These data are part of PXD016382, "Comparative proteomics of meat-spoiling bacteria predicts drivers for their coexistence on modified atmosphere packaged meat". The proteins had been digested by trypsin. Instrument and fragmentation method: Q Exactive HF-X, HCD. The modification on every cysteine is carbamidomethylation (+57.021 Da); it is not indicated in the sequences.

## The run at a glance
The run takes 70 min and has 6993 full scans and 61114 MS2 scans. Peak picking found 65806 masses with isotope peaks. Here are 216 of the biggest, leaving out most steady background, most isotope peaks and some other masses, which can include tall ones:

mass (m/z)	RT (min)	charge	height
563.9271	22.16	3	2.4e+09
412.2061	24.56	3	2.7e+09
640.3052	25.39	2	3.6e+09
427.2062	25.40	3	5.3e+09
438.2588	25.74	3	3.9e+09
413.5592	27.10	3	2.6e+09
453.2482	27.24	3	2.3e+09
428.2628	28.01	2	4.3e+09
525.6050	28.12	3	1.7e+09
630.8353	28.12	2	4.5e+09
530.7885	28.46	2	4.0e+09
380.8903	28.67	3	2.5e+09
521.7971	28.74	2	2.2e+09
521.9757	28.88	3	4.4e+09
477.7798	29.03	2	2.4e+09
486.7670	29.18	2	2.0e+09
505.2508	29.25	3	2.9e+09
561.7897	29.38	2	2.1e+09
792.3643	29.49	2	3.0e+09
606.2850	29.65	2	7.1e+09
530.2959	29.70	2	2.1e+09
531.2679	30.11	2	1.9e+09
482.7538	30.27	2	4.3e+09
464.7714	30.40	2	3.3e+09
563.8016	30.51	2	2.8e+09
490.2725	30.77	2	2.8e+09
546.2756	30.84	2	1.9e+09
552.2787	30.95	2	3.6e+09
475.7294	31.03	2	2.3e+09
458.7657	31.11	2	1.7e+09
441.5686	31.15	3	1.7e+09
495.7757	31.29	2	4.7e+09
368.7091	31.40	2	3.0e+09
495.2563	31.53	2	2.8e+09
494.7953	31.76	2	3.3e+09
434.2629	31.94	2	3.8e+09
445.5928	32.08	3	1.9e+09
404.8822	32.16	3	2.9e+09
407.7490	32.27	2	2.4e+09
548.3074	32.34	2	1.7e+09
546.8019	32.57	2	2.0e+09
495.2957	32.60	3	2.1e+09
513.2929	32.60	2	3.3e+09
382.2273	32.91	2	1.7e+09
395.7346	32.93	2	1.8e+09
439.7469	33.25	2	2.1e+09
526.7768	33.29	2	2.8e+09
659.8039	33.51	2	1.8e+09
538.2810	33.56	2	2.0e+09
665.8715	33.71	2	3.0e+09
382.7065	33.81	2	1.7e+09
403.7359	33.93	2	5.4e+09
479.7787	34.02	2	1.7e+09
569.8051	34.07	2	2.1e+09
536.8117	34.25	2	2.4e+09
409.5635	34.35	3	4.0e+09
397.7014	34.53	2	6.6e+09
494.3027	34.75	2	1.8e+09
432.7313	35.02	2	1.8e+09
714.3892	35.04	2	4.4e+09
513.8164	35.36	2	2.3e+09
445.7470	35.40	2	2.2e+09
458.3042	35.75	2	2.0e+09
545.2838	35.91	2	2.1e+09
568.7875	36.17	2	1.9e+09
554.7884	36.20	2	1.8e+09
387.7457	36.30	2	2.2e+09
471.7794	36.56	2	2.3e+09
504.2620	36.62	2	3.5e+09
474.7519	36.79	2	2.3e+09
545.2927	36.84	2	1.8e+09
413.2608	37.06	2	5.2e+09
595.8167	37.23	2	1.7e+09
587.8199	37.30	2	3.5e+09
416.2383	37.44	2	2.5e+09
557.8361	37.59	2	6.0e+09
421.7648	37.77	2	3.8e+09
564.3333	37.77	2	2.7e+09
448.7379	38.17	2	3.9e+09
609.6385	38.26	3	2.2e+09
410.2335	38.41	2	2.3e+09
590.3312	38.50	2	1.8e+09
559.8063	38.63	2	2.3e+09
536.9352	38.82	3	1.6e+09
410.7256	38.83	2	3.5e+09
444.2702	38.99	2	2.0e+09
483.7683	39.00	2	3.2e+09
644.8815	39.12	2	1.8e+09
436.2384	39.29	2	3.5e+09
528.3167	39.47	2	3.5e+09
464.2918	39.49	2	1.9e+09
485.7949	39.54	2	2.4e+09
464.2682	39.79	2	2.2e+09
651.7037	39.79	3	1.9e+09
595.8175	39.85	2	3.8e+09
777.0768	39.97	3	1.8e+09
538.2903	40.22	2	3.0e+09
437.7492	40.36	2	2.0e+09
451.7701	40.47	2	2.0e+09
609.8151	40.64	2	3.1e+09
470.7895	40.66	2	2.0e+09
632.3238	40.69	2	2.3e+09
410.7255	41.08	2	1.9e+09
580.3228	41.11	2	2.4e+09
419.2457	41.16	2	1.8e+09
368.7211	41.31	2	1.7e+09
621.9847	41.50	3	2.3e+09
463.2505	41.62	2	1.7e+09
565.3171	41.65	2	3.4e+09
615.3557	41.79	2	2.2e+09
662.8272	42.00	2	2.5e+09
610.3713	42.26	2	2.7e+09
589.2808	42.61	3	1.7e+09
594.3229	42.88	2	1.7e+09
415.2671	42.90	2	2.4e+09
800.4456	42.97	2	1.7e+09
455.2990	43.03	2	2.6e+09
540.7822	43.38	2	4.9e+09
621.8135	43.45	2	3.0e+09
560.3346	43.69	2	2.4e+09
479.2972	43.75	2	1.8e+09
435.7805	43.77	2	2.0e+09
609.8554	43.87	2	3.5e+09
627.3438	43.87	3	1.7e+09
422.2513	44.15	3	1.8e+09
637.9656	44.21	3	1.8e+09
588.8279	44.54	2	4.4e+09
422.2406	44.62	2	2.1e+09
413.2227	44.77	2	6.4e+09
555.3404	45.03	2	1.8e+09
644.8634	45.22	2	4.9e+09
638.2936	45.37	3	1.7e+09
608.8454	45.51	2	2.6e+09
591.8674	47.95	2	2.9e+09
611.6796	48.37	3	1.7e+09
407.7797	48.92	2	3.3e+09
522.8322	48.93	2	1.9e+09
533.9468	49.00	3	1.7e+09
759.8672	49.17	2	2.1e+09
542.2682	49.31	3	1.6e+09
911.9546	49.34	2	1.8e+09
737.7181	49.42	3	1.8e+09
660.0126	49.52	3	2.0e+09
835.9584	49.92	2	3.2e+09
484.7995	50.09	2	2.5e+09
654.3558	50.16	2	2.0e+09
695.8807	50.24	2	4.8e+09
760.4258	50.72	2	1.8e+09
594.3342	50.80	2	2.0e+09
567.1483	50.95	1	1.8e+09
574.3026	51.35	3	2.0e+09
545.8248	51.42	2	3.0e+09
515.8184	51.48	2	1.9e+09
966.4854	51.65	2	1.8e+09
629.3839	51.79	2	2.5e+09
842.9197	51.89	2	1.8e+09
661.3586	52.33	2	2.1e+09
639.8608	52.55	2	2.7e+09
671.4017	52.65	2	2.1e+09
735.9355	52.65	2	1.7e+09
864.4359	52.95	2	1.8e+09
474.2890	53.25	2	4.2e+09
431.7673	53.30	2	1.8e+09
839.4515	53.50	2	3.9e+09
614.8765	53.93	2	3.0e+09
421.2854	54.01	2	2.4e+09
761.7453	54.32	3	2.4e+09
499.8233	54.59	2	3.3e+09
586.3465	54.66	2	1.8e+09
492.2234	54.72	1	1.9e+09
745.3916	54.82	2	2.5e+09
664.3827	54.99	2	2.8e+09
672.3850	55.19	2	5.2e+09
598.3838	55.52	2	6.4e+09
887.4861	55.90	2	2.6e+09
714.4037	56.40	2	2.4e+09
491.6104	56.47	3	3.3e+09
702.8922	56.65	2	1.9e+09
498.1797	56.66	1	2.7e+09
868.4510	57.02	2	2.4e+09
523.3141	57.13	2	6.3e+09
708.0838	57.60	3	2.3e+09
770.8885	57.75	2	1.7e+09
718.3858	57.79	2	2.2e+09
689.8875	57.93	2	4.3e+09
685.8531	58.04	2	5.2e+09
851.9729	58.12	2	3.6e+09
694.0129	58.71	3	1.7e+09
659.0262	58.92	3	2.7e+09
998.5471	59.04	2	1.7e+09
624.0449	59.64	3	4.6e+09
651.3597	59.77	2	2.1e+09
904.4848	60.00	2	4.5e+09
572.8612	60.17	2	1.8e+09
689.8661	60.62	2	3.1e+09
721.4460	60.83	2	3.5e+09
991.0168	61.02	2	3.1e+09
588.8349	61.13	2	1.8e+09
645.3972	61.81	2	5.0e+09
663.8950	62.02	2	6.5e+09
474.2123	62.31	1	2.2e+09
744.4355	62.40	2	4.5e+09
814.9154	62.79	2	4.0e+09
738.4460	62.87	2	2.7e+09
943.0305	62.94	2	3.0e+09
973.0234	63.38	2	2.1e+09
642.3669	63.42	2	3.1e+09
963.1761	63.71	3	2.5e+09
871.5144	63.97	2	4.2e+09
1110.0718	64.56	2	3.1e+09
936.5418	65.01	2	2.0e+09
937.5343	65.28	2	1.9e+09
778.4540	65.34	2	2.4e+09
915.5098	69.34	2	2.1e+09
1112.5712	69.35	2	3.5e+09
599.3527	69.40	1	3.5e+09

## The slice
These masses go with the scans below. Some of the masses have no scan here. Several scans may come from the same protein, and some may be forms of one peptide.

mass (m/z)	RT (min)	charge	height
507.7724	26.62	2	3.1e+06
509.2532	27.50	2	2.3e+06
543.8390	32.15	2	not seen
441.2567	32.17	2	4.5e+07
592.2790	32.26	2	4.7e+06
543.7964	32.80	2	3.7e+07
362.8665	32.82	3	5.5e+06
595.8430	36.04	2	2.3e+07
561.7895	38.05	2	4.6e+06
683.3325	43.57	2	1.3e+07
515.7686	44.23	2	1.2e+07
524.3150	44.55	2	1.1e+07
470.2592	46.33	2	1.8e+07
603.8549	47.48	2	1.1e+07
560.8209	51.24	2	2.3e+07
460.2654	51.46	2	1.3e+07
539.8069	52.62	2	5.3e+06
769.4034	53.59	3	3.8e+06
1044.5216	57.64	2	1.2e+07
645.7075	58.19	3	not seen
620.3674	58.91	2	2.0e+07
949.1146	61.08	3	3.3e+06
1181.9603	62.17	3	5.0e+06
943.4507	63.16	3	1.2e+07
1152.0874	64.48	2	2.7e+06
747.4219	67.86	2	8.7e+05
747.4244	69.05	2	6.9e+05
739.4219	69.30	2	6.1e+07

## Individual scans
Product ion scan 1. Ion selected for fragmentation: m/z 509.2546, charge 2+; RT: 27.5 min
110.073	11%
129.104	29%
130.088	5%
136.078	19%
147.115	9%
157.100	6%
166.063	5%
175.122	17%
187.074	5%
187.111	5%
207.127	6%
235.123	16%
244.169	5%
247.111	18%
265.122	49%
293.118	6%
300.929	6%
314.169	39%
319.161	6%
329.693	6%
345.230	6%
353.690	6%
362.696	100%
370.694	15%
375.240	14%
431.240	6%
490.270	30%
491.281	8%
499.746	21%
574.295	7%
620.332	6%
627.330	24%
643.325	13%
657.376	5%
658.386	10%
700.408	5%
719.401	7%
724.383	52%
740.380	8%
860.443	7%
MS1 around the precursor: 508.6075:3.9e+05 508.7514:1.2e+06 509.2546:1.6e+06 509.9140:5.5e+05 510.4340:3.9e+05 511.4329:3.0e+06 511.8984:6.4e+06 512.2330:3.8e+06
Peptide call: EYPHDSLR with an M+1 precursor
Est. probability: 99%
From: Alpha-mannosidase (MX635_13300, A0AAW8RC83)
Assignments:
110.073	11% H immonium
129.104	29% n/a
130.088	5% n/a
136.078	19% Y immonium
147.115	9% n/a
157.100	6% n/a
166.063	5% n/a
175.122	17% y1
187.074	5% n/a
187.111	5% n/a
207.127	6% int PH-CO
235.123	16% int PH
244.169	5% n/a
247.111	18% n/a
265.122	49% a2
293.118	6% b2
300.929	6% n/a
314.169	39% y5++
319.161	6% n/a
329.693	6% n/a
345.230	6% n/a
353.690	6% y6-H2O++
362.696	100% y6++
370.694	15% n/a
375.240	14% y3
431.240	6% n/a
490.270	30% y4
491.281	8% n/a
499.746	21% parent-H2O++
574.295	7% n/a
620.332	6% n/a
627.330	24% y5
643.325	13% n/a
657.376	5% n/a
658.386	10% n/a
700.408	5% n/a
719.401	7% n/a
724.383	52% y6
740.380	8% n/a
860.443	7% n/a

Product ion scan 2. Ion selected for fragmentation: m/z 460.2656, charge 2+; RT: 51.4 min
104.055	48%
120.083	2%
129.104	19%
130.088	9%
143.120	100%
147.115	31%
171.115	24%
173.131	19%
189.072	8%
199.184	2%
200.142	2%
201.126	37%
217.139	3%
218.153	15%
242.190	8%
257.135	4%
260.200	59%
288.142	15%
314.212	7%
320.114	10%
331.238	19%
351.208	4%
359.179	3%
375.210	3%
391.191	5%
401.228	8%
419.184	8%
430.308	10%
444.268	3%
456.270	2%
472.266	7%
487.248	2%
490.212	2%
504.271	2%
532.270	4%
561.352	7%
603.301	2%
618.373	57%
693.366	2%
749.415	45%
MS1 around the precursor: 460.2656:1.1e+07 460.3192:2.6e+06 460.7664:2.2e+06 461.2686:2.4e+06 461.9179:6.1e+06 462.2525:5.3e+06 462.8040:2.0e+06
Peptide call: GLMGMVLAK
Est. probability: 99%
From: Tetratricopeptide repeat protein (CKN69_11425, A0A7Z8CXN6)
Assignments:
104.055	48% M immonium
120.083	2% n/a
129.104	19% y1-H2O
130.088	9% y1-NH3
143.120	100% a2
147.115	31% y1
171.115	24% b2
173.131	19% n/a
189.072	8% int MG
199.184	2% n/a
200.142	2% y2-H2O
201.126	37% y2-NH3
217.139	3% n/a
218.153	15% y2
242.190	8% n/a
257.135	4% n/a
260.200	59% n/a
288.142	15% int GMV
314.212	7% y3-NH3
320.114	10% int MGM
331.238	19% y3
351.208	4% n/a
359.179	3% b4
375.210	3% y7++
391.191	5% n/a
401.228	8% int GMVL
419.184	8% int MGMV
430.308	10% y4
444.268	3% n/a
456.270	2% n/a
472.266	7% n/a
487.248	2% n/a
490.212	2% n/a
504.271	2% n/a
532.270	4% n/a
561.352	7% y5
603.301	2% n/a
618.373	57% y6
693.366	2% n/a
749.415	45% y7

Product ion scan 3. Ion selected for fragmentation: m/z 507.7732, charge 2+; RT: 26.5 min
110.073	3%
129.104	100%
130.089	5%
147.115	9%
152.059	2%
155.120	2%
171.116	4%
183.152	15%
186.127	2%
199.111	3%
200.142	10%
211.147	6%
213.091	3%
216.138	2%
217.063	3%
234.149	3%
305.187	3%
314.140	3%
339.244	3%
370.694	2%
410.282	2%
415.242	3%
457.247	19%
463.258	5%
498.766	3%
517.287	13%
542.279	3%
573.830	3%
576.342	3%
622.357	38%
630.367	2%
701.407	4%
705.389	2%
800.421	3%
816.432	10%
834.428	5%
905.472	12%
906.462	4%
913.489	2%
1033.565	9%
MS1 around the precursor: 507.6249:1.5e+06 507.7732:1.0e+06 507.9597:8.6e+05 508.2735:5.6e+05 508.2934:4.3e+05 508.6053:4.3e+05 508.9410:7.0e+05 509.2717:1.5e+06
Peptide call: TPDANQAGLK
Est. probability: 99%
From: Manganese import system permease protein ScaB (MX635_06670, A0AAW8R8R5)
Assignments:
110.073	3% n/a
129.104	100% y1-H2O
130.089	5% y1-NH3
147.115	9% y1
152.059	2% n/a
155.120	2% n/a
171.116	4% a2
183.152	15% n/a
186.127	2% n/a
199.111	3% b2
200.142	10% n/a
211.147	6% n/a
213.091	3% n/a
216.138	2% n/a
217.063	3% n/a
234.149	3% n/a
305.187	3% n/a
314.140	3% b3
339.244	3% n/a
370.694	2% n/a
410.282	2% n/a
415.242	3% n/a
457.247	19% y9++
463.258	5% n/a
498.766	3% parent-H2O++
517.287	13% n/a
542.279	3% n/a
573.830	3% n/a
576.342	3% n/a
622.357	38% n/a
630.367	2% y6
701.407	4% y7
705.389	2% n/a
800.421	3% n/a
816.432	10% y8
834.428	5% n/a
905.472	12% n/a
906.462	4% n/a
913.489	2% y9
1033.565	9% n/a

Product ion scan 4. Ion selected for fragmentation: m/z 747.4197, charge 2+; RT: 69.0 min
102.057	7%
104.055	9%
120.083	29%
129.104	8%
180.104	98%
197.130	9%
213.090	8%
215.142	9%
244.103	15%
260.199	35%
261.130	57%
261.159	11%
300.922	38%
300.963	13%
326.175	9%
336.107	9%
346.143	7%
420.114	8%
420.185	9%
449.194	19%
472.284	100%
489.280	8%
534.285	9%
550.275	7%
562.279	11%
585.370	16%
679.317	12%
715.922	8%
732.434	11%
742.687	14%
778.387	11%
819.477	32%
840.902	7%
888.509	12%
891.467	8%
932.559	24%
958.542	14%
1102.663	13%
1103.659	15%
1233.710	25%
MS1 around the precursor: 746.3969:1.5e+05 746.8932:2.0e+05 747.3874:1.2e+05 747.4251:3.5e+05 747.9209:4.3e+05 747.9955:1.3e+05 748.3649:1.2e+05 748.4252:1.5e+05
Peptide call: IM(ox)MGLLSFIPDLK
Est. probability: 99%
From: N-acetyltransferase (CKN69_10525, A0A2R8A148)
Assignments:
102.057	7% n/a
104.055	9% M immonium
120.083	29% F immonium
129.104	8% y1-H2O
180.104	98% n/a
197.130	9% b2-CH4SO
213.090	8% int PD
215.142	9% n/a
244.103	15% n/a
260.199	35% y2
261.130	57% b2
261.159	11% n/a
300.922	38% n/a
300.963	13% n/a
326.175	9% int IPD
336.107	9% int M(ox)MG
346.143	7% n/a
420.114	8% n/a
420.185	9% n/a
449.194	19% b4
472.284	100% y4
489.280	8% n/a
534.285	9% a5
550.275	7% n/a
562.279	11% b5
585.370	16% y5
679.317	12% n/a
715.922	8% n/a
732.434	11% y6
742.687	14% n/a
778.387	11% n/a
819.477	32% y7
840.902	7% n/a
888.509	12% n/a
891.467	8% b8-H2O
932.559	24% y8
958.542	14% n/a
1102.663	13% y10
1103.659	15% y10 isotope
1233.710	25% y11

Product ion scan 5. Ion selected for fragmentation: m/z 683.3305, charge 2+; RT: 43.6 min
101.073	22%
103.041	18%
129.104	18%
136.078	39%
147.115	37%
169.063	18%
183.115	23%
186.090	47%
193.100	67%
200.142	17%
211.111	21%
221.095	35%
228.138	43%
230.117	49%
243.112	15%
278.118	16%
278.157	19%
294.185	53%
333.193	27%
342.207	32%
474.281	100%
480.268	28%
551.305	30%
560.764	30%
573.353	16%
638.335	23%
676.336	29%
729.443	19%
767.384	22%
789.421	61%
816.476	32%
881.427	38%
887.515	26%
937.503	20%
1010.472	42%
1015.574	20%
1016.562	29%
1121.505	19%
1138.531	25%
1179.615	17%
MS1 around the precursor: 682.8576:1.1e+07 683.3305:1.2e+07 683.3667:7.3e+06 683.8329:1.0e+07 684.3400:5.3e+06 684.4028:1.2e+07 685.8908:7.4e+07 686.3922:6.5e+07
Peptide call: LNQENSEAWFK
Est. probability: 90%
From: Tetratricopeptide repeat protein (CKN69_11425, A0A7Z8CXN6)
Assignments:
101.073	22% Q immonium
103.041	18% n/a
129.104	18% y1-H2O
136.078	39% n/a
147.115	37% y1
169.063	18% n/a
183.115	23% n/a
186.090	47% n/a
193.100	67% n/a
200.142	17% a2
211.111	21% b2-NH3
221.095	35% n/a
228.138	43% b2
230.117	49% n/a
243.112	15% n/a
278.118	16% n/a
278.157	19% n/a
294.185	53% y2
333.193	27% n/a
342.207	32% n/a
474.281	100% n/a
480.268	28% y3
551.305	30% y4
560.764	30% y9-H2O++
573.353	16% n/a
638.335	23% n/a
676.336	29% n/a
729.443	19% n/a
767.384	22% y6
789.421	61% n/a
816.476	32% n/a
881.427	38% y7
887.515	26% n/a
937.503	20% n/a
1010.472	42% y8
1015.574	20% n/a
1016.562	29% n/a
1121.505	19% y9-NH3
1138.531	25% y9
1179.615	17% n/a
Likely also present: GYEGAASGVVPVMK (2+, m/z 682.86): b2 221.095, y2 278.157, y4 474.281, y5 573.353, y7 729.443, y8 816.476, y9 887.515, y11 1015.574

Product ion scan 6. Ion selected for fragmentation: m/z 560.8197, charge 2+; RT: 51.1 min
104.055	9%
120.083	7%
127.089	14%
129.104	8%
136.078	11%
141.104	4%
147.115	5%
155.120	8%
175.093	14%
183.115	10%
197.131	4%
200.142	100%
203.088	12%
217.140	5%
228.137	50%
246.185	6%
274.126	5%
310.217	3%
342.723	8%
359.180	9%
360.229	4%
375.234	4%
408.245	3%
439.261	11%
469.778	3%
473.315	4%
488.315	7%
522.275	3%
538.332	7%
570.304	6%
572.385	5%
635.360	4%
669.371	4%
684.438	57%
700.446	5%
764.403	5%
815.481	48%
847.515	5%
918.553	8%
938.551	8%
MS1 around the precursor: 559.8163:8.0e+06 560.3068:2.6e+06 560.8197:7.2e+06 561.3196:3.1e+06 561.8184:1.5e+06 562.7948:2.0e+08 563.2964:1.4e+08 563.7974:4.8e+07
Peptide call: AMAFQVLAAAK
Est. probability: 90%
Other contenders: AMAFQVIAAAK (10%)
These differ only by I and L, which have the same mass.
From: Fatty acid-binding protein DegV (CKN69_09495, A0A7Z8CX10)
Assignments under the best match:
104.055	9% M immonium
120.083	7% F immonium
127.089	14% n/a
129.104	8% y1-H2O
136.078	11% n/a
141.104	4% n/a
147.115	5% y1
155.120	8% n/a
175.093	14% a2
183.115	10% n/a
197.131	4% n/a
200.142	100% y2-H2O
203.088	12% b2
217.140	5% n/a
228.137	50% n/a
246.185	6% n/a
274.126	5% b3
310.217	3% n/a
342.723	8% n/a
359.180	9% n/a
360.229	4% y4
375.234	4% n/a
408.245	3% n/a
439.261	11% n/a
469.778	3% n/a
473.315	4% y5
488.315	7% n/a
522.275	3% n/a
538.332	7% n/a
570.304	6% n/a
572.385	5% y6
635.360	4% n/a
669.371	4% n/a
684.438	57% n/a
700.446	5% y7
764.403	5% n/a
815.481	48% n/a
847.515	5% y8
918.553	8% y9
938.551	8% n/a

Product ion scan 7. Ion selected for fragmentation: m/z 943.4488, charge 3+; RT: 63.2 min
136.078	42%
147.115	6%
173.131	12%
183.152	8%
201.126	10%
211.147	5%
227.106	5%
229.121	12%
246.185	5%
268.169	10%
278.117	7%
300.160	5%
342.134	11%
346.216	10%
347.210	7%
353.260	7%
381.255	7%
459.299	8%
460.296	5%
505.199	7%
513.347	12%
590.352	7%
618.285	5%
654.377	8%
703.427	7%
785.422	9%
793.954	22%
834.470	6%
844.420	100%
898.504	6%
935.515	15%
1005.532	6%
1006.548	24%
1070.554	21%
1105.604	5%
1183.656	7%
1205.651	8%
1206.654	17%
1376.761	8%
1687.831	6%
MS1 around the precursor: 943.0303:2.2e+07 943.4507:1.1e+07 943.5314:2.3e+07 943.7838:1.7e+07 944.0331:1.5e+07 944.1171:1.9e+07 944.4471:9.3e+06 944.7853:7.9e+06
Peptide call: EIDTHPENMDSYYNLATMLMLAQK
Est. probability: 90%
From: a variant or close relative of Tetratricopeptide repeat protein (CKN69_11425, A0A7Z8CXN6)
Assignments:
136.078	42% Y immonium
147.115	6% y1
173.131	12% n/a
183.152	8% n/a
201.126	10% n/a
211.147	5% n/a
227.106	5% n/a
229.121	12% n/a
246.185	5% n/a
268.169	10% n/a
278.117	7% n/a
300.160	5% n/a
342.134	11% n/a
346.216	10% y3
347.210	7% n/a
353.260	7% n/a
381.255	7% n/a
459.299	8% y4
460.296	5% n/a
505.199	7% n/a
513.347	12% n/a
590.352	7% n/a
618.285	5% n/a
654.377	8% n/a
703.427	7% y6
785.422	9% n/a
793.954	22% n/a
834.470	6% y7
844.420	100% n/a
898.504	6% n/a
935.515	15% y8
1005.532	6% n/a
1006.548	24% y9
1070.554	21% n/a
1105.604	5% n/a
1183.656	7% n/a
1205.651	8% n/a
1206.654	17% n/a
1376.761	8% n/a
1687.831	6% n/a
Likely also present: DLAPLGITVNAFCPGIVK (2+, m/z 943.03): b2 229.121, y2 246.185, b3 300.160, y5 513.347, y9 1005.532, y11 1205.651

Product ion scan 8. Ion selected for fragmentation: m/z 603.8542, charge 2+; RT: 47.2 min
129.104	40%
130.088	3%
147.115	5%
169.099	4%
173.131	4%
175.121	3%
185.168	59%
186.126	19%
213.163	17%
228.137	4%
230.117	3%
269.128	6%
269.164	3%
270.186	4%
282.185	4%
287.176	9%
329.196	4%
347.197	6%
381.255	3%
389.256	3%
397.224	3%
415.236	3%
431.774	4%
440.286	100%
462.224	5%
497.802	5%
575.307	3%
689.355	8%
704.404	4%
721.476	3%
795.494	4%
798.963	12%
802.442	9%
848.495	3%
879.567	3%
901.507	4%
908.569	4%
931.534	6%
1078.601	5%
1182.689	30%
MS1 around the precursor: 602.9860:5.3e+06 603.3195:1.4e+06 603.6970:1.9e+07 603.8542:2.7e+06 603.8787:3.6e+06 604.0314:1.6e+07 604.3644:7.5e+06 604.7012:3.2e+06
Peptide call: KFNISIDTLR
Est. probability: 45%
Other contenders: KFNLSIDTLR (45%)
These differ only by I and L, which have the same mass.
From: MerR family transcriptional regulator (MX635_00615, A0AAW8R542)
Assignments under the best match:
129.104	40% n/a
130.088	3% n/a
147.115	5% n/a
169.099	4% n/a
173.131	4% n/a
175.121	3% y1
185.168	59% n/a
186.126	19% n/a
213.163	17% n/a
228.137	4% n/a
230.117	3% n/a
269.128	6% n/a
269.164	3% n/a
270.186	4% n/a
282.185	4% n/a
287.176	9% n/a
329.196	4% n/a
347.197	6% n/a
381.255	3% n/a
389.256	3% y3
397.224	3% n/a
415.236	3% n/a
431.774	4% n/a
440.286	100% n/a
462.224	5% n/a
497.802	5% n/a
575.307	3% n/a
689.355	8% n/a
704.404	4% y6
721.476	3% n/a
795.494	4% n/a
798.963	12% n/a
802.442	9% n/a
848.495	3% n/a
879.567	3% n/a
901.507	4% n/a
908.569	4% n/a
931.534	6% y8
1078.601	5% y9
1182.689	30% n/a
Likely also present: IVGATGKPALVLNIDAEK (3+, m/z 603.70): y1 147.115, b2 213.163, b3 270.186, y3 347.197, y4 462.224, y6 689.355, y7 802.442, y8 901.507, b10 908.569, y11 1182.689

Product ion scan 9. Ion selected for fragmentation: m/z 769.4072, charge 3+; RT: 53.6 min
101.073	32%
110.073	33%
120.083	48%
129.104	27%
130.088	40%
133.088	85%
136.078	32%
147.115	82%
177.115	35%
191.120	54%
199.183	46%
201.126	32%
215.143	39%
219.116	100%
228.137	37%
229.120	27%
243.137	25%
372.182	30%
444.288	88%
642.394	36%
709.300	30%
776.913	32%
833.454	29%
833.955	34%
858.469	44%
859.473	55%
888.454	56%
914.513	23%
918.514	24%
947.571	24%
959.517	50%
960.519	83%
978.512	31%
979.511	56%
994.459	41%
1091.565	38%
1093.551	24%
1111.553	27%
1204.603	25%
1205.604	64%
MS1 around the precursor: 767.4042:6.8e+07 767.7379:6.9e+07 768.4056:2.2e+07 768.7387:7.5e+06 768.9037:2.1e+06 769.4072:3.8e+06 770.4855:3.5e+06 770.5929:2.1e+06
Peptide call: no reliable match

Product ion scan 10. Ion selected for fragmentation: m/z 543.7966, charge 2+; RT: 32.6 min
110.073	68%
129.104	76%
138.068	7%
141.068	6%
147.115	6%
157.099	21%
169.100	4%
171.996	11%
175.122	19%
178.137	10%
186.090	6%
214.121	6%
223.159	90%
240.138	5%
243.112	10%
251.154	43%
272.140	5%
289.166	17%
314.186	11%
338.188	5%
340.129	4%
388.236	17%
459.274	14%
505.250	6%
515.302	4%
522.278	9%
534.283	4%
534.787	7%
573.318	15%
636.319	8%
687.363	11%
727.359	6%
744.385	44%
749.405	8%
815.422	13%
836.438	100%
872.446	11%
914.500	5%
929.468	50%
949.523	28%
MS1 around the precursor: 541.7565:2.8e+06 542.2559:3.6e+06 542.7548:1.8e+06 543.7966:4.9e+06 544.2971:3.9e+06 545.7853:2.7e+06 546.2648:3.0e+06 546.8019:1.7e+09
Peptide call: HISINPSYR
Est. probability: 99%
From: N-acetyltransferase (CKN69_10525, A0A2R8A148)
Assignments:
110.073	68% H immonium
129.104	76% n/a
138.068	7% n/a
141.068	6% n/a
147.115	6% n/a
157.099	21% n/a
169.100	4% n/a
171.996	11% n/a
175.122	19% y1
178.137	10% n/a
186.090	6% n/a
214.121	6% n/a
223.159	90% a2
240.138	5% n/a
243.112	10% n/a
251.154	43% b2
272.140	5% n/a
289.166	17% n/a
314.186	11% n/a
338.188	5% b3
340.129	4% n/a
388.236	17% n/a
459.274	14% n/a
505.250	6% y4-NH3
515.302	4% n/a
522.278	9% y4
534.283	4% n/a
534.787	7% parent-H2O++
573.318	15% n/a
636.319	8% y5
687.363	11% n/a
727.359	6% n/a
744.385	44% n/a
749.405	8% b7
815.422	13% n/a
836.438	100% y7
872.446	11% n/a
914.500	5% n/a
929.468	50% n/a
949.523	28% y8

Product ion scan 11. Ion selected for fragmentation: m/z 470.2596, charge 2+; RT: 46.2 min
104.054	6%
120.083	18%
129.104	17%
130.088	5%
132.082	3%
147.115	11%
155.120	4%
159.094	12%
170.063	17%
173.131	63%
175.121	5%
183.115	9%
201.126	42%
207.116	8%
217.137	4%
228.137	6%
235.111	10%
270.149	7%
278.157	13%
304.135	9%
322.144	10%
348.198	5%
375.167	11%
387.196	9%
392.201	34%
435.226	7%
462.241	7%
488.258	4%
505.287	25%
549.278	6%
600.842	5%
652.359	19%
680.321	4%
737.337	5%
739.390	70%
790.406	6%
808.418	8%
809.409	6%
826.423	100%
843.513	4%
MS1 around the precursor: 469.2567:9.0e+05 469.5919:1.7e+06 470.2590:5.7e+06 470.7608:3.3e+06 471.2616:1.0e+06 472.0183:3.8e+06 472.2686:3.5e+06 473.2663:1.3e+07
Peptide call: ISSFLNMK
Est. probability: 99%
From: Fatty acid-binding protein DegV (CKN69_09495, A0A7Z8CX10)
Assignments:
104.054	6% M immonium
120.083	18% F immonium
129.104	17% y1-H2O
130.088	5% y1-NH3
132.082	3% n/a
147.115	11% y1
155.120	4% n/a
159.094	12% n/a
170.063	17% n/a
173.131	63% a2
175.121	5% n/a
183.115	9% b2-H2O
201.126	42% b2
207.116	8% int SF-CO
217.137	4% n/a
228.137	6% int LN
235.111	10% int SF
270.149	7% b3-H2O
278.157	13% y2
304.135	9% int SSF-H2O
322.144	10% int SSF
348.198	5% int SFL
375.167	11% n/a
387.196	9% n/a
392.201	34% y3
435.226	7% b4
462.241	7% int SFLN
488.258	4% y4-NH3
505.287	25% y4
549.278	6% n/a
600.842	5% n/a
652.359	19% y5
680.321	4% n/a
737.337	5% n/a
739.390	70% y6
790.406	6% n/a
808.418	8% y7-H2O
809.409	6% n/a
826.423	100% y7
843.513	4% n/a

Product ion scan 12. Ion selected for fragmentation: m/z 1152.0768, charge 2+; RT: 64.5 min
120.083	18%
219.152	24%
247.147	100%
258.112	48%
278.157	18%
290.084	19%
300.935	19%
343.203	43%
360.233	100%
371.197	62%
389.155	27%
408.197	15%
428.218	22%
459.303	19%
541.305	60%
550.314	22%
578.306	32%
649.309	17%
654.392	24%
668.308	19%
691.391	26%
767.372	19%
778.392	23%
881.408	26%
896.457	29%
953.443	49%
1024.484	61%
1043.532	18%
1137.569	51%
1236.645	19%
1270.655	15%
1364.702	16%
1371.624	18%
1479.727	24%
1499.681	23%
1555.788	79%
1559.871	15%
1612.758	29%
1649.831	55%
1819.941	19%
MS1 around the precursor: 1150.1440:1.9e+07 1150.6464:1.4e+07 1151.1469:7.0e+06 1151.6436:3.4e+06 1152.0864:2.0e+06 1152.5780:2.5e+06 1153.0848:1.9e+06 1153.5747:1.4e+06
Peptide call: IGPFYILQDDFLTSSESNTR
Est. probability: 90%
From: Alpha-mannosidase (MX635_13300, A0AAW8RC83)
Assignments:
120.083	18% F immonium
219.152	24% n/a
247.147	100% n/a
258.112	48% n/a
278.157	18% n/a
290.084	19% n/a
300.935	19% n/a
343.203	43% n/a
360.233	100% n/a
371.197	62% n/a
389.155	27% n/a
408.197	15% n/a
428.218	22% n/a
459.303	19% n/a
541.305	60% n/a
550.314	22% a5
578.306	32% b5
649.309	17% n/a
654.392	24% n/a
668.308	19% n/a
691.391	26% b6
767.372	19% n/a
778.392	23% n/a
881.408	26% y8
896.457	29% n/a
953.443	49% n/a
1024.484	61% n/a
1043.532	18% n/a
1137.569	51% n/a
1236.645	19% n/a
1270.655	15% n/a
1364.702	16% n/a
1371.624	18% y12
1479.727	24% n/a
1499.681	23% y13
1555.788	79% n/a
1559.871	15% n/a
1612.758	29% y14
1649.831	55% n/a
1819.941	19% n/a
Likely also present: AADIIGIGLDQVIAGEVNSEYR (2+, m/z 1152.11): b3 258.112, b4 371.197, b6 541.305, b7 654.392, y5 668.308, y8 953.443, y9 1024.484, y10 1137.569, y11 1236.645, y12 1364.702, y13 1479.727, y15 1649.831, y17 1819.941

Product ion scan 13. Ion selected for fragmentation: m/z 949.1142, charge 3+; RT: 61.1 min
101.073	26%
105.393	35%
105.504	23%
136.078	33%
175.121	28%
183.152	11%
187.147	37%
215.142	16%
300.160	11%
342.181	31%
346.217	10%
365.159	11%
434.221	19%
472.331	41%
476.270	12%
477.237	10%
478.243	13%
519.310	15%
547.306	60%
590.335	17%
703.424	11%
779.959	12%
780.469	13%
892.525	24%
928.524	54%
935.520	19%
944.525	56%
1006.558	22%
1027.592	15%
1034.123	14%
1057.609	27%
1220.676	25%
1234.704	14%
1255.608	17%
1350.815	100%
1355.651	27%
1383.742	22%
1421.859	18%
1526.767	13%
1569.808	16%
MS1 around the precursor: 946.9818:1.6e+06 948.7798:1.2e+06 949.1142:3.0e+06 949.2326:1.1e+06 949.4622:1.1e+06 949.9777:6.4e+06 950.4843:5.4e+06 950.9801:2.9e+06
Peptide call: EIDTHPENM(ox)DSYYNLATMLMLAQK with an M+1 precursor
Est. probability: 50%
Other contenders: something unlisted (50%)
From: a variant or close relative of Tetratricopeptide repeat protein (CKN69_11425, A0A7Z8CXN6), if the peptide is right
Assignments:
101.073	26% n/a
105.393	35% n/a
105.504	23% n/a
136.078	33% Y immonium
175.121	28% n/a
183.152	11% n/a
187.147	37% n/a
215.142	16% a2
300.160	11% n/a
342.181	31% n/a
346.217	10% n/a
365.159	11% n/a
434.221	19% n/a
472.331	41% n/a
476.270	12% n/a
477.237	10% n/a
478.243	13% n/a
519.310	15% n/a
547.306	60% n/a
590.335	17% y5
703.424	11% y6
779.959	12% n/a
780.469	13% n/a
892.525	24% n/a
928.524	54% n/a
935.520	19% y8
944.525	56% n/a
1006.558	22% y9
1027.592	15% n/a
1034.123	14% n/a
1057.609	27% n/a
1220.676	25% n/a
1234.704	14% n/a
1255.608	17% n/a
1350.815	100% n/a
1355.651	27% n/a
1383.742	22% n/a
1421.859	18% n/a
1526.767	13% n/a
1569.808	16% n/a

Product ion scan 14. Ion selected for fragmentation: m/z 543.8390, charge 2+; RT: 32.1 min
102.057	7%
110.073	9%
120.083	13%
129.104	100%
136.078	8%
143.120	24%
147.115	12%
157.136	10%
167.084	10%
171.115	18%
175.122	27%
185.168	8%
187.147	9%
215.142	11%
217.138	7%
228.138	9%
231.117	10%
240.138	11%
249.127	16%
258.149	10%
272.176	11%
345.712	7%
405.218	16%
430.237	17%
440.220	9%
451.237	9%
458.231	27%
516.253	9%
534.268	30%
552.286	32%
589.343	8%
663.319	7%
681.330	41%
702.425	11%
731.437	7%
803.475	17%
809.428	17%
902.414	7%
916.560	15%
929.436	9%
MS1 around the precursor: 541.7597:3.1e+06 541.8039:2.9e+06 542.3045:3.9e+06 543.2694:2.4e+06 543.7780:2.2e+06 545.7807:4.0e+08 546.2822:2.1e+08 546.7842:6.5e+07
Peptide call: AVLTLANEKK
Est. probability: 90%
From: Tetratricopeptide repeat protein (CKN69_11425, A0A7Z8CXN6)
Assignments:
102.057	7% E immonium
110.073	9% n/a
120.083	13% n/a
129.104	100% y1-H2O
136.078	8% n/a
143.120	24% a2
147.115	12% y1
157.136	10% n/a
167.084	10% n/a
171.115	18% b2
175.122	27% n/a
185.168	8% n/a
187.147	9% n/a
215.142	11% n/a
217.138	7% n/a
228.138	9% n/a
231.117	10% n/a
240.138	11% n/a
249.127	16% n/a
258.149	10% n/a
272.176	11% n/a
345.712	7% n/a
405.218	16% n/a
430.237	17% n/a
440.220	9% n/a
451.237	9% n/a
458.231	27% n/a
516.253	9% n/a
534.268	30% n/a
552.286	32% n/a
589.343	8% y5
663.319	7% n/a
681.330	41% n/a
702.425	11% y6
731.437	7% n/a
803.475	17% y7
809.428	17% n/a
902.414	7% n/a
916.560	15% y8
929.436	9% n/a

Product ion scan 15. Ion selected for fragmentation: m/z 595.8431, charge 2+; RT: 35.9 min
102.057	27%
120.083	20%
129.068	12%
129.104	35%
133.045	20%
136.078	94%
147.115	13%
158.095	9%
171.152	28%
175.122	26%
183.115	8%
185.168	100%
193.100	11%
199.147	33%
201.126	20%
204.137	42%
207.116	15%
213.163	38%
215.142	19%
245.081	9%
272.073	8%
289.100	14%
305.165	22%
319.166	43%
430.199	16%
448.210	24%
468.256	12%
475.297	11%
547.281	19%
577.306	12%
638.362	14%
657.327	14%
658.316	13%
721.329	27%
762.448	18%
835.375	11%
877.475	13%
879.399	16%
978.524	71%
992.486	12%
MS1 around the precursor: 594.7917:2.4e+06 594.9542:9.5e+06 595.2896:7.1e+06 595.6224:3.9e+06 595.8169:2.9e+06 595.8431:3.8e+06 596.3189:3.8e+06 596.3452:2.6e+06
Peptide call: IVTDSTVQLSK
Est. probability: 99%
From: Fatty acid-binding protein DegV (CKN69_09495, A0A7Z8CX10)
Assignments:
102.057	27% n/a
120.083	20% n/a
129.068	12% n/a
129.104	35% y1-H2O
133.045	20% n/a
136.078	94% n/a
147.115	13% y1
158.095	9% n/a
171.152	28% n/a
175.122	26% n/a
183.115	8% n/a
185.168	100% a2
193.100	11% n/a
199.147	33% n/a
201.126	20% n/a
204.137	42% n/a
207.116	15% n/a
213.163	38% b2
215.142	19% n/a
245.081	9% n/a
272.073	8% n/a
289.100	14% n/a
305.165	22% n/a
319.166	43% n/a
430.199	16% n/a
448.210	24% n/a
468.256	12% n/a
475.297	11% y4
547.281	19% n/a
577.306	12% n/a
638.362	14% n/a
657.327	14% n/a
658.316	13% n/a
721.329	27% n/a
762.448	18% y7
835.375	11% n/a
877.475	13% y8
879.399	16% n/a
978.524	71% y9
992.486	12% n/a

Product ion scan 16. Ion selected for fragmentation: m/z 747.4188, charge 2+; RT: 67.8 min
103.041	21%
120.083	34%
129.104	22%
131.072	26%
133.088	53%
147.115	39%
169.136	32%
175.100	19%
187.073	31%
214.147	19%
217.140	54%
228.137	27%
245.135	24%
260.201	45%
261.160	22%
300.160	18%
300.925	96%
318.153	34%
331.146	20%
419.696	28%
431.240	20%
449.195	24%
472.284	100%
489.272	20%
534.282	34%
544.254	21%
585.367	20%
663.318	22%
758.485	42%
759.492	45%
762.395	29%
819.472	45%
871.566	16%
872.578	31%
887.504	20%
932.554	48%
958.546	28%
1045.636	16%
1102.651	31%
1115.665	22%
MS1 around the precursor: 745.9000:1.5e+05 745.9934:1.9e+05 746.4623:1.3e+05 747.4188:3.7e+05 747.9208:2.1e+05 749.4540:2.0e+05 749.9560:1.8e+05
The same precursor as scan 4. A modification may sit on another residue here, which would move the fragments between the two sites. Shared peaks include scan 4's b4, y2, y4, y5, y7, y8 and y10.
Peptide call: IMM(ox)GLLSFIPDLK
Est. probability: 98%
From: N-acetyltransferase (CKN69_10525, A0A2R8A148)
Assignments:
103.041	21% n/a
120.083	34% F immonium
129.104	22% y1-H2O
131.072	26% n/a
133.088	53% n/a
147.115	39% y1
169.136	32% n/a
175.100	19% n/a
187.073	31% n/a
214.147	19% n/a
217.140	54% a2
228.137	27% n/a
245.135	24% b2
260.201	45% y2
261.160	22% int FI
300.160	18% n/a
300.925	96% n/a
318.153	34% int M(ox)GL
331.146	20% n/a
419.696	28% n/a
431.240	20% int M(ox)GLL
449.195	24% b4
472.284	100% y4
489.272	20% n/a
534.282	34% n/a
544.254	21% n/a
585.367	20% y5
663.318	22% n/a
758.485	42% n/a
759.492	45% n/a
762.395	29% b7
819.472	45% y7
871.566	16% n/a
872.578	31% n/a
887.504	20% n/a
932.554	48% y8
958.546	28% n/a
1045.636	16% y9
1102.651	31% y10
1115.665	22% n/a

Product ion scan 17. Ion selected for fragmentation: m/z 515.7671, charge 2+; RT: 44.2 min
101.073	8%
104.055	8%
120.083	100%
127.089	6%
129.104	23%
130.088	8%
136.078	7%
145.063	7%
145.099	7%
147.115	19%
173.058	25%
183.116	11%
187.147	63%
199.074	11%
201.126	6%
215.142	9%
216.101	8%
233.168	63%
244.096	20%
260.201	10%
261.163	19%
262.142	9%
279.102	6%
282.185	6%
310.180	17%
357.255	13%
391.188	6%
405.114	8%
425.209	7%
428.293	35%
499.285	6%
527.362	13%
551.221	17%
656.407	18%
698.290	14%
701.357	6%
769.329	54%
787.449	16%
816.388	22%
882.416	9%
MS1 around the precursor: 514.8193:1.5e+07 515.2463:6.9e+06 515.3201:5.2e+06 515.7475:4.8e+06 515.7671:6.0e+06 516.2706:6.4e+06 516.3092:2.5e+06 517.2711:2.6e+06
Peptide call: TLDYLDYK
Est. probability: 95%
From: MerR family transcriptional regulator (MX635_00615, A0AAW8R542)
Assignments:
101.073	8% n/a
104.055	8% n/a
120.083	100% n/a
127.089	6% n/a
129.104	23% y1-H2O
130.088	8% y1-NH3
136.078	7% Y immonium
145.063	7% n/a
145.099	7% n/a
147.115	19% y1
173.058	25% n/a
183.116	11% n/a
187.147	63% a2
199.074	11% n/a
201.126	6% n/a
215.142	9% b2
216.101	8% n/a
233.168	63% n/a
244.096	20% n/a
260.201	10% n/a
261.163	19% n/a
262.142	9% n/a
279.102	6% n/a
282.185	6% n/a
310.180	17% y2
357.255	13% n/a
391.188	6% n/a
405.114	8% n/a
425.209	7% y3
428.293	35% n/a
499.285	6% n/a
527.362	13% n/a
551.221	17% n/a
656.407	18% n/a
698.290	14% n/a
701.357	6% y5
769.329	54% n/a
787.449	16% n/a
816.388	22% y6
882.416	9% n/a

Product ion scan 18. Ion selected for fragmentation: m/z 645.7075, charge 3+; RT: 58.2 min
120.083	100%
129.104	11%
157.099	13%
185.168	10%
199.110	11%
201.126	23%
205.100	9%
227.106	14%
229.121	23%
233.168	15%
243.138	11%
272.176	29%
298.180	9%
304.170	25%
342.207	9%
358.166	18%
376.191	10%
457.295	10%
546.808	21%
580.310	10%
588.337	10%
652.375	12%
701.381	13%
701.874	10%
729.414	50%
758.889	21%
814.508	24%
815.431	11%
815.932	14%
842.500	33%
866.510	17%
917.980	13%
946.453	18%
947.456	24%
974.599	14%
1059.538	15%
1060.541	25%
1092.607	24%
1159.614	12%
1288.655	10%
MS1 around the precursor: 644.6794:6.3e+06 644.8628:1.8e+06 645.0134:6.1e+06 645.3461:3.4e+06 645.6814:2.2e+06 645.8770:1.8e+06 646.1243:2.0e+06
Peptide call: RLPFASGLPETLYQTLK with an M+1 precursor
Est. probability: 85%
Other contenders: something unlisted (15%)
From: Alpha-mannosidase (MX635_13300, A0AAW8RC83)
Assignments:
120.083	100% F immonium
129.104	11% y1-H2O
157.099	13% n/a
185.168	10% n/a
199.110	11% n/a
201.126	23% n/a
205.100	9% n/a
227.106	14% n/a
229.121	23% n/a
233.168	15% n/a
243.138	11% n/a
272.176	29% n/a
298.180	9% n/a
304.170	25% n/a
342.207	9% n/a
358.166	18% n/a
376.191	10% n/a
457.295	10% n/a
546.808	21% y9++
580.310	10% n/a
588.337	10% n/a
652.375	12% y5
701.381	13% n/a
701.874	10% n/a
729.414	50% b7
758.889	21% n/a
814.508	24% a8
815.431	11% n/a
815.932	14% n/a
842.500	33% b8
866.510	17% y7
917.980	13% n/a
946.453	18% n/a
947.456	24% n/a
974.599	14% n/a
1059.538	15% n/a
1060.541	25% n/a
1092.607	24% y9
1159.614	12% n/a
1288.655	10% n/a

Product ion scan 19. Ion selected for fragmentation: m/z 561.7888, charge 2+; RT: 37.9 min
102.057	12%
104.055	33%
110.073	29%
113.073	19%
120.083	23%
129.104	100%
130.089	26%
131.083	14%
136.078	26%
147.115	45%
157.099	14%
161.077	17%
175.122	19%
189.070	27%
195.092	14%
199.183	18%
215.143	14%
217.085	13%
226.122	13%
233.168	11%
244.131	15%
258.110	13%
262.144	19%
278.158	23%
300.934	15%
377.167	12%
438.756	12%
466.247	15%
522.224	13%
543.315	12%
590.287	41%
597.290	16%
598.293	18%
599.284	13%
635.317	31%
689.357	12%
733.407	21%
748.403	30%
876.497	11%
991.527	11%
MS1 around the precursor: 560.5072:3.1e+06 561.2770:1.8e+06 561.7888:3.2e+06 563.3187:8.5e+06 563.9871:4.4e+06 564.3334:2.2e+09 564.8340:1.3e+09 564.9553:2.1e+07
Peptide call: MDKLIDEMK
Est. probability: 99%
From: Fatty acid-binding protein DegV (CKN69_09495, A0A7Z8CX10)
Assignments:
102.057	12% E immonium
104.055	33% M immonium
110.073	29% n/a
113.073	19% n/a
120.083	23% n/a
129.104	100% y1-H2O
130.089	26% y1-NH3
131.083	14% n/a
136.078	26% n/a
147.115	45% y1
157.099	14% n/a
161.077	17% n/a
175.122	19% n/a
189.070	27% n/a
195.092	14% n/a
199.183	18% n/a
215.143	14% n/a
217.085	13% n/a
226.122	13% n/a
233.168	11% n/a
244.131	15% n/a
258.110	13% n/a
262.144	19% n/a
278.158	23% y2
300.934	15% n/a
377.167	12% n/a
438.756	12% y7++
466.247	15% n/a
522.224	13% n/a
543.315	12% n/a
590.287	41% n/a
597.290	16% n/a
598.293	18% n/a
599.284	13% n/a
635.317	31% y5
689.357	12% n/a
733.407	21% n/a
748.403	30% y6
876.497	11% y7
991.527	11% y8

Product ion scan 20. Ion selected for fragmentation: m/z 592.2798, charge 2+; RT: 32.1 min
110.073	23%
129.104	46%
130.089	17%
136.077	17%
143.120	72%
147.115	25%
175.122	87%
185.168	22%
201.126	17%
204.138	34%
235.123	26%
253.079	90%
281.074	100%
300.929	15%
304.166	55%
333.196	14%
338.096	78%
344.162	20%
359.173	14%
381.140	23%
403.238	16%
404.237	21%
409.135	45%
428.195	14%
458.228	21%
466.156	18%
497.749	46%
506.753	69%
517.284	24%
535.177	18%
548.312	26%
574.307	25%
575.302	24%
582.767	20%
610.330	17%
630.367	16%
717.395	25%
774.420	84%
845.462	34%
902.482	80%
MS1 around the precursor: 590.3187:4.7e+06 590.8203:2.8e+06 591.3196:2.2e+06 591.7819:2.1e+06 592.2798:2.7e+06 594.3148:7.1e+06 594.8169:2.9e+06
Peptide call: unassigned

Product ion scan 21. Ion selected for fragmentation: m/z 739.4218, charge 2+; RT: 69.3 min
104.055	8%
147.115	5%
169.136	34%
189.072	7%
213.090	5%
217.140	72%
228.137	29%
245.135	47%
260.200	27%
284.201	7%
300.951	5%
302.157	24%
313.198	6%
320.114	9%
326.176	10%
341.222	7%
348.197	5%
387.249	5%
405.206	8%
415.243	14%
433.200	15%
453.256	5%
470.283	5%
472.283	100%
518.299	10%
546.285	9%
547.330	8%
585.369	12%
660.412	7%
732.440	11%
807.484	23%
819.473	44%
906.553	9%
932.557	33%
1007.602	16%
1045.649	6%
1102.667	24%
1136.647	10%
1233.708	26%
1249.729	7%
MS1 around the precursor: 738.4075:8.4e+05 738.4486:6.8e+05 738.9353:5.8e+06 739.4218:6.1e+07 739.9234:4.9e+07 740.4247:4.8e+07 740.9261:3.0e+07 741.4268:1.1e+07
Against scan 16, this peptide measures about 15.99 Da lighter. Recurring here: that scan's y1, y2, y4, y5, y7, y8, y9 and y10. Moved by the same mass: scan 16's b4 to 433.200.
Peptide call: IMMGLLSFIPDLK
Est. probability: 99%
From: N-acetyltransferase (CKN69_10525, A0A2R8A148)
Assignments:
104.055	8% M immonium
147.115	5% y1
169.136	34% n/a
189.072	7% int MG
213.090	5% int PD
217.140	72% a2
228.137	29% n/a
245.135	47% b2
260.200	27% y2
284.201	7% int GLL
300.951	5% n/a
302.157	24% int MGL
313.198	6% n/a
320.114	9% int MMG
326.176	10% int IPD
341.222	7% n/a
348.197	5% int LSF
387.249	5% n/a
405.206	8% a4
415.243	14% int MGLL
433.200	15% b4
453.256	5% n/a
470.283	5% n/a
472.283	100% y4
518.299	10% n/a
546.285	9% b5
547.330	8% n/a
585.369	12% y5
660.412	7% n/a
732.440	11% y6
807.484	23% n/a
819.473	44% y7
906.553	9% n/a
932.557	33% y8
1007.602	16% n/a
1045.649	6% y9
1102.667	24% y10
1136.647	10% n/a
1233.708	26% y11
1249.729	7% n/a

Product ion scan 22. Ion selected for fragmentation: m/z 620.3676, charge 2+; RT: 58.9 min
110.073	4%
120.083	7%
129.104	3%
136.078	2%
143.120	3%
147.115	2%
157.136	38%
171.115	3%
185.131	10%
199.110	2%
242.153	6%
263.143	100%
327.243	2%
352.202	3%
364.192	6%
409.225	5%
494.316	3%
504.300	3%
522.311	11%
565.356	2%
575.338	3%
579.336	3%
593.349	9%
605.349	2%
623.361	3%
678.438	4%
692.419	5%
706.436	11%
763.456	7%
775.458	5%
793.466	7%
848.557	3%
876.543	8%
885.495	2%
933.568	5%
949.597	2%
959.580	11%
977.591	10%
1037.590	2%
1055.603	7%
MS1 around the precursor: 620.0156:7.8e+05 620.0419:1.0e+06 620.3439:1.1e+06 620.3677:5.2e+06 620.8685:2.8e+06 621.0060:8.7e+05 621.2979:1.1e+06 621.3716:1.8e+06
Peptide call: AIGITHIGLTPF
Est. probability: 99%
From: Fatty acid-binding protein DegV (CKN69_09495, A0A7Z8CX10)
Assignments:
110.073	4% H immonium
120.083	7% F immonium
129.104	3% n/a
136.078	2% n/a
143.120	3% int IG-CO
147.115	2% n/a
157.136	38% a2
171.115	3% int IG
185.131	10% b2
199.110	2% int TP
242.153	6% b3
263.143	100% y2
327.243	2% n/a
352.202	3% int ITH
364.192	6% y3
409.225	5% int GITH
494.316	3% n/a
504.300	3% n/a
522.311	11% n/a
565.356	2% a6
575.338	3% b6-H2O
579.336	3% n/a
593.349	9% b6
605.349	2% n/a
623.361	3% n/a
678.438	4% a7
692.419	5% n/a
706.436	11% b7
763.456	7% b8
775.458	5% n/a
793.466	7% n/a
848.557	3% n/a
876.543	8% b9
885.495	2% y8
933.568	5% n/a
949.597	2% a10
959.580	11% b10-H2O
977.591	10% b10
1037.590	2% y10-H2O
1055.603	7% y10

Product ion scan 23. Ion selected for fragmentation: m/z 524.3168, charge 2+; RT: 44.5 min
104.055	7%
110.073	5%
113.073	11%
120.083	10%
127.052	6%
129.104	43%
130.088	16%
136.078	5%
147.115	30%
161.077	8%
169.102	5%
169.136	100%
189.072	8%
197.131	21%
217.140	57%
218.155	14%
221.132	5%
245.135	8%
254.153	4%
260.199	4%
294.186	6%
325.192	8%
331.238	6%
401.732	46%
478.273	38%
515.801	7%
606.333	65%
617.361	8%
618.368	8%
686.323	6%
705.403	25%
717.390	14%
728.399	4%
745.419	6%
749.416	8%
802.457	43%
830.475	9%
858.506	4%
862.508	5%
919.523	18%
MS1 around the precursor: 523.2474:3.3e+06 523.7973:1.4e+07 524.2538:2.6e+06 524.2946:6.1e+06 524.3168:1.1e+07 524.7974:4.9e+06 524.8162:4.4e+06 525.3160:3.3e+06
Compared with scan 2, this peptide measures about 128.10 Da heavier. Recurring here: that scan's y1, y2, y3, y6 and y7.
Peptide call: KGLMGMVLAK
Est. probability: 90%
From: Tetratricopeptide repeat protein (CKN69_11425, A0A7Z8CXN6)
Assignments:
104.055	7% M immonium
110.073	5% n/a
113.073	11% n/a
120.083	10% n/a
127.052	6% n/a
129.104	43% y1-H2O
130.088	16% y1-NH3
136.078	5% n/a
147.115	30% y1
161.077	8% n/a
169.102	5% b2-NH3
169.136	100% n/a
189.072	8% n/a
197.131	21% n/a
217.140	57% n/a
218.155	14% y2
221.132	5% n/a
245.135	8% n/a
254.153	4% n/a
260.199	4% n/a
294.186	6% n/a
325.192	8% n/a
331.238	6% y3
401.732	46% n/a
478.273	38% n/a
515.801	7% parent-NH3++
606.333	65% n/a
617.361	8% n/a
618.368	8% y6
686.323	6% n/a
705.403	25% n/a
717.390	14% b7
728.399	4% n/a
745.419	6% n/a
749.416	8% y7
802.457	43% n/a
830.475	9% b8
858.506	4% n/a
862.508	5% y8
919.523	18% y9

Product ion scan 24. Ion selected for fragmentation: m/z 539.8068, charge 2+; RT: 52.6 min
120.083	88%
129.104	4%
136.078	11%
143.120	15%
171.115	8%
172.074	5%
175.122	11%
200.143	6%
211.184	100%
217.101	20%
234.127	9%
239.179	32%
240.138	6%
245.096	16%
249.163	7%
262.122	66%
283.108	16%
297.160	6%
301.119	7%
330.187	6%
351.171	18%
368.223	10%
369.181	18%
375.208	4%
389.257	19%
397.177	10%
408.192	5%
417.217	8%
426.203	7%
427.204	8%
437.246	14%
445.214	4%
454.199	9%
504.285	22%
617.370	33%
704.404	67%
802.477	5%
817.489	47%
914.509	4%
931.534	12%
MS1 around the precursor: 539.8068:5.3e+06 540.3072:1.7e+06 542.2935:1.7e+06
Peptide call: FNISIDTLR
Est. probability: 50%
Other contenders: FNLSIDTLR (50%)
These differ only by I and L, which have the same mass.
From: MerR family transcriptional regulator (MX635_00615, A0AAW8R542)
Assignments under the best match:
120.083	88% F immonium
129.104	4% n/a
136.078	11% n/a
143.120	15% n/a
171.115	8% n/a
172.074	5% n/a
175.122	11% y1
200.143	6% n/a
211.184	100% n/a
217.101	20% n/a
234.127	9% a2
239.179	32% n/a
240.138	6% n/a
245.096	16% b2-NH3
249.163	7% n/a
262.122	66% b2
283.108	16% n/a
297.160	6% n/a
301.119	7% n/a
330.187	6% n/a
351.171	18% n/a
368.223	10% n/a
369.181	18% n/a
375.208	4% b3
389.257	19% y3
397.177	10% n/a
408.192	5% n/a
417.217	8% n/a
426.203	7% n/a
427.204	8% n/a
437.246	14% n/a
445.214	4% b4-NH3
454.199	9% n/a
504.285	22% y4
617.370	33% y5
704.404	67% y6
802.477	5% n/a
817.489	47% y7
914.509	4% y8-NH3
931.534	12% y8

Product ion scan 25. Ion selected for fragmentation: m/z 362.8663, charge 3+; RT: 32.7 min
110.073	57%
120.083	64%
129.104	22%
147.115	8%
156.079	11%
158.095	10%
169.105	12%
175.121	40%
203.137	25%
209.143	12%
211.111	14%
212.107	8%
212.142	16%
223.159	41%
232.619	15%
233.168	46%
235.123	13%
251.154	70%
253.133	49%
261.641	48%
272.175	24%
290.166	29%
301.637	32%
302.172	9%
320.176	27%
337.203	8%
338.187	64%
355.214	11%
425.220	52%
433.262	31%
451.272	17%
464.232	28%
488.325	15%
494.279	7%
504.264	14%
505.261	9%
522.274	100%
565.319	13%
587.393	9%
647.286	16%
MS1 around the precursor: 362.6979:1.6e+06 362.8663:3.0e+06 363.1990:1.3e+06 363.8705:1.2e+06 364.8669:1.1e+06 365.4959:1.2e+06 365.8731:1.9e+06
The same neutral mass as scan 10, at another charge and at about the same time. Recurring here: scan 10's b2, b3, y1 and y4.
Peptide call: HISINPSYR
Est. probability: 99%
From: N-acetyltransferase (CKN69_10525, A0A2R8A148)
Assignments:
110.073	57% H immonium
120.083	64% n/a
129.104	22% n/a
147.115	8% n/a
156.079	11% n/a
158.095	10% y1-NH3
169.105	12% n/a
175.121	40% y1
203.137	25% n/a
209.143	12% n/a
211.111	14% n/a
212.107	8% int NP
212.142	16% n/a
223.159	41% a2
232.619	15% n/a
233.168	46% n/a
235.123	13% n/a
251.154	70% b2
253.133	49% n/a
261.641	48% y4++
272.175	24% n/a
290.166	29% n/a
301.637	32% n/a
302.172	9% n/a
320.176	27% b3-H2O
337.203	8% n/a
338.187	64% b3
355.214	11% n/a
425.220	52% y3
433.262	31% b4-H2O
451.272	17% b4
464.232	28% n/a
488.325	15% n/a
494.279	7% n/a
504.264	14% y4-H2O
505.261	9% n/a
522.274	100% y4
565.319	13% b5
587.393	9% n/a
647.286	16% n/a

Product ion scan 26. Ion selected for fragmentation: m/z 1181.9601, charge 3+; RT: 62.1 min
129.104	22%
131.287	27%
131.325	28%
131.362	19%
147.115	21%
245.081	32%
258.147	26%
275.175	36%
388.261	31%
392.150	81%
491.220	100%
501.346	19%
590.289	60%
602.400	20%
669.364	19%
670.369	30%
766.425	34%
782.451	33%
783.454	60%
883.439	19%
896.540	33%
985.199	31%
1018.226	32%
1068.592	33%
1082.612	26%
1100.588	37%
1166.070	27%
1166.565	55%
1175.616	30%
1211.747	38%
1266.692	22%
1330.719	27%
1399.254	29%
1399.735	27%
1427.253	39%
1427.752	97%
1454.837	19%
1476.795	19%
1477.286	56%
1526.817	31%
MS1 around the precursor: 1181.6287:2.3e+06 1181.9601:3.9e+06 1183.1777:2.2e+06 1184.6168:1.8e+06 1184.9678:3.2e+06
Peptide call: no confident match

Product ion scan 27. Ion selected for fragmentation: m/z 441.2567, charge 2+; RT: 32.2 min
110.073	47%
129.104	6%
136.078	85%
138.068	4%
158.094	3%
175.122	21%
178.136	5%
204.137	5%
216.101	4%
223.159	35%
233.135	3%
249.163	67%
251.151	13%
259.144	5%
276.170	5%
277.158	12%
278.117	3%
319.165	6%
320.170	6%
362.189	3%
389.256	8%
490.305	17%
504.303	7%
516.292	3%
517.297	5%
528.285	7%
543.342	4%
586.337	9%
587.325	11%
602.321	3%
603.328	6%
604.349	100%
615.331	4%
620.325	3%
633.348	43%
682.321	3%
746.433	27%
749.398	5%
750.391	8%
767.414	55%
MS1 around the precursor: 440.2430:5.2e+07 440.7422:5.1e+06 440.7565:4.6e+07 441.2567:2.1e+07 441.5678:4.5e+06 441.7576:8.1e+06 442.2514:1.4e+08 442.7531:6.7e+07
Peptide call: unknown

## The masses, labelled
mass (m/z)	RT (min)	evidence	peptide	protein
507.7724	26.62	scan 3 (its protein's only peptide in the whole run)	TPDANQAGLK	Manganese import system permease protein ScaB (A0AAW8R8R5) (rests on one peptide)
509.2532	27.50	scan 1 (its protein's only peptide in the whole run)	EYPHDSLR with an M+1 precursor	Alpha-mannosidase (A0AAW8RC83) (rests on one peptide)
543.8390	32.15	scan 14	AVLTLANEKK	Tetratricopeptide repeat protein (A0A7Z8CXN6)
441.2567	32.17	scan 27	unknown	-
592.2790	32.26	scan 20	unknown	-
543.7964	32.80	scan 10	HISINPSYR	N-acetyltransferase (A0A2R8A148)
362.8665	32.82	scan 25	HISINPSYR	N-acetyltransferase (A0A2R8A148)
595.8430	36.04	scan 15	IVTDSTVQLSK	Fatty acid-binding protein DegV (A0A7Z8CX10)
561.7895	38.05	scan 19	MDKLIDEMK	Fatty acid-binding protein DegV (A0A7Z8CX10)
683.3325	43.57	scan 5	LNQENSEAWFK	Tetratricopeptide repeat protein (A0A7Z8CXN6)
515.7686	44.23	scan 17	TLDYLDYK	MerR family transcriptional regulator (A0AAW8R542)
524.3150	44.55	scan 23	KGLMGMVLAK	Tetratricopeptide repeat protein (A0A7Z8CXN6)
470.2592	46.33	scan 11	ISSFLNMK	Fatty acid-binding protein DegV (A0A7Z8CX10)
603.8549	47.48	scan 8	KFNISIDTLR (I or L uncertain)	MerR family transcriptional regulator (A0AAW8R542)
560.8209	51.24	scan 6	AMAFQVLAAAK	Fatty acid-binding protein DegV (A0A7Z8CX10)
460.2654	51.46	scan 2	GLMGMVLAK	Tetratricopeptide repeat protein (A0A7Z8CXN6)
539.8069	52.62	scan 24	FNISIDTLR (I or L uncertain)	MerR family transcriptional regulator (A0AAW8R542)
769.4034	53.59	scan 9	unknown	-
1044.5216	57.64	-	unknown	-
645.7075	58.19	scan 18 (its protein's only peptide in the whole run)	RLPFASGLPETLYQTLK with an M+1 precursor	Alpha-mannosidase (A0AAW8RC83) (rests on one peptide)
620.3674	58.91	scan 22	AIGITHIGLTPF	Fatty acid-binding protein DegV (A0A7Z8CX10)
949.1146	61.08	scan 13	EIDTHPENM(ox)DSYYNLATMLMLAQK with an M+1 precursor (only a guess)	a variant or close relative of Tetratricopeptide repeat protein (A0A7Z8CXN6), if the peptide is right
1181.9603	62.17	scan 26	unknown	-
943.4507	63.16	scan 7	EIDTHPENMDSYYNLATMLMLAQK	a variant or close relative of Tetratricopeptide repeat protein (A0A7Z8CXN6)
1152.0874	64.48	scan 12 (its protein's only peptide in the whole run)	IGPFYILQDDFLTSSESNTR	Alpha-mannosidase (A0AAW8RC83) (rests on one peptide)
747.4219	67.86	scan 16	IMM(ox)GLLSFIPDLK	N-acetyltransferase (A0A2R8A148)
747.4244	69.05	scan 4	IM(ox)MGLLSFIPDLK	N-acetyltransferase (A0A2R8A148)
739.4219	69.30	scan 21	IMMGLLSFIPDLK	N-acetyltransferase (A0A2R8A148)

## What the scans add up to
- Scans 1, 12 and 18: 3 peptides of Alpha-mannosidase (MX635_13300, A0AAW8RC83). These scans cover residues 81-100, 330-337 and 424-440 of its 895 residues.
- Scans 2, 5, 7, 14 and 23: 5 peptides of Tetratricopeptide repeat protein (CKN69_11425, A0A7Z8CXN6) or of its close relatives. Scan 13 may belong here too.
- Scans 4, 10, 16, 21 and 25: 2 peptides of N-acetyltransferase (CKN69_10525, A0A2R8A148). These scans cover residues 12-24 and 72-80 of its 120 residues.
- Scans 6, 11, 15, 19 and 22: 5 peptides of Fatty acid-binding protein DegV (CKN69_09495, A0A7Z8CX10). These scans cover residues 6-16, 122-132, 179-186, 212-220 and 227-238 of its 280 residues.
- Scans 8, 17 and 24: 3 peptides of MerR family transcriptional regulator (MX635_00615, A0AAW8R542). These scans cover residues 9-18 and 100-107 of its 127 residues.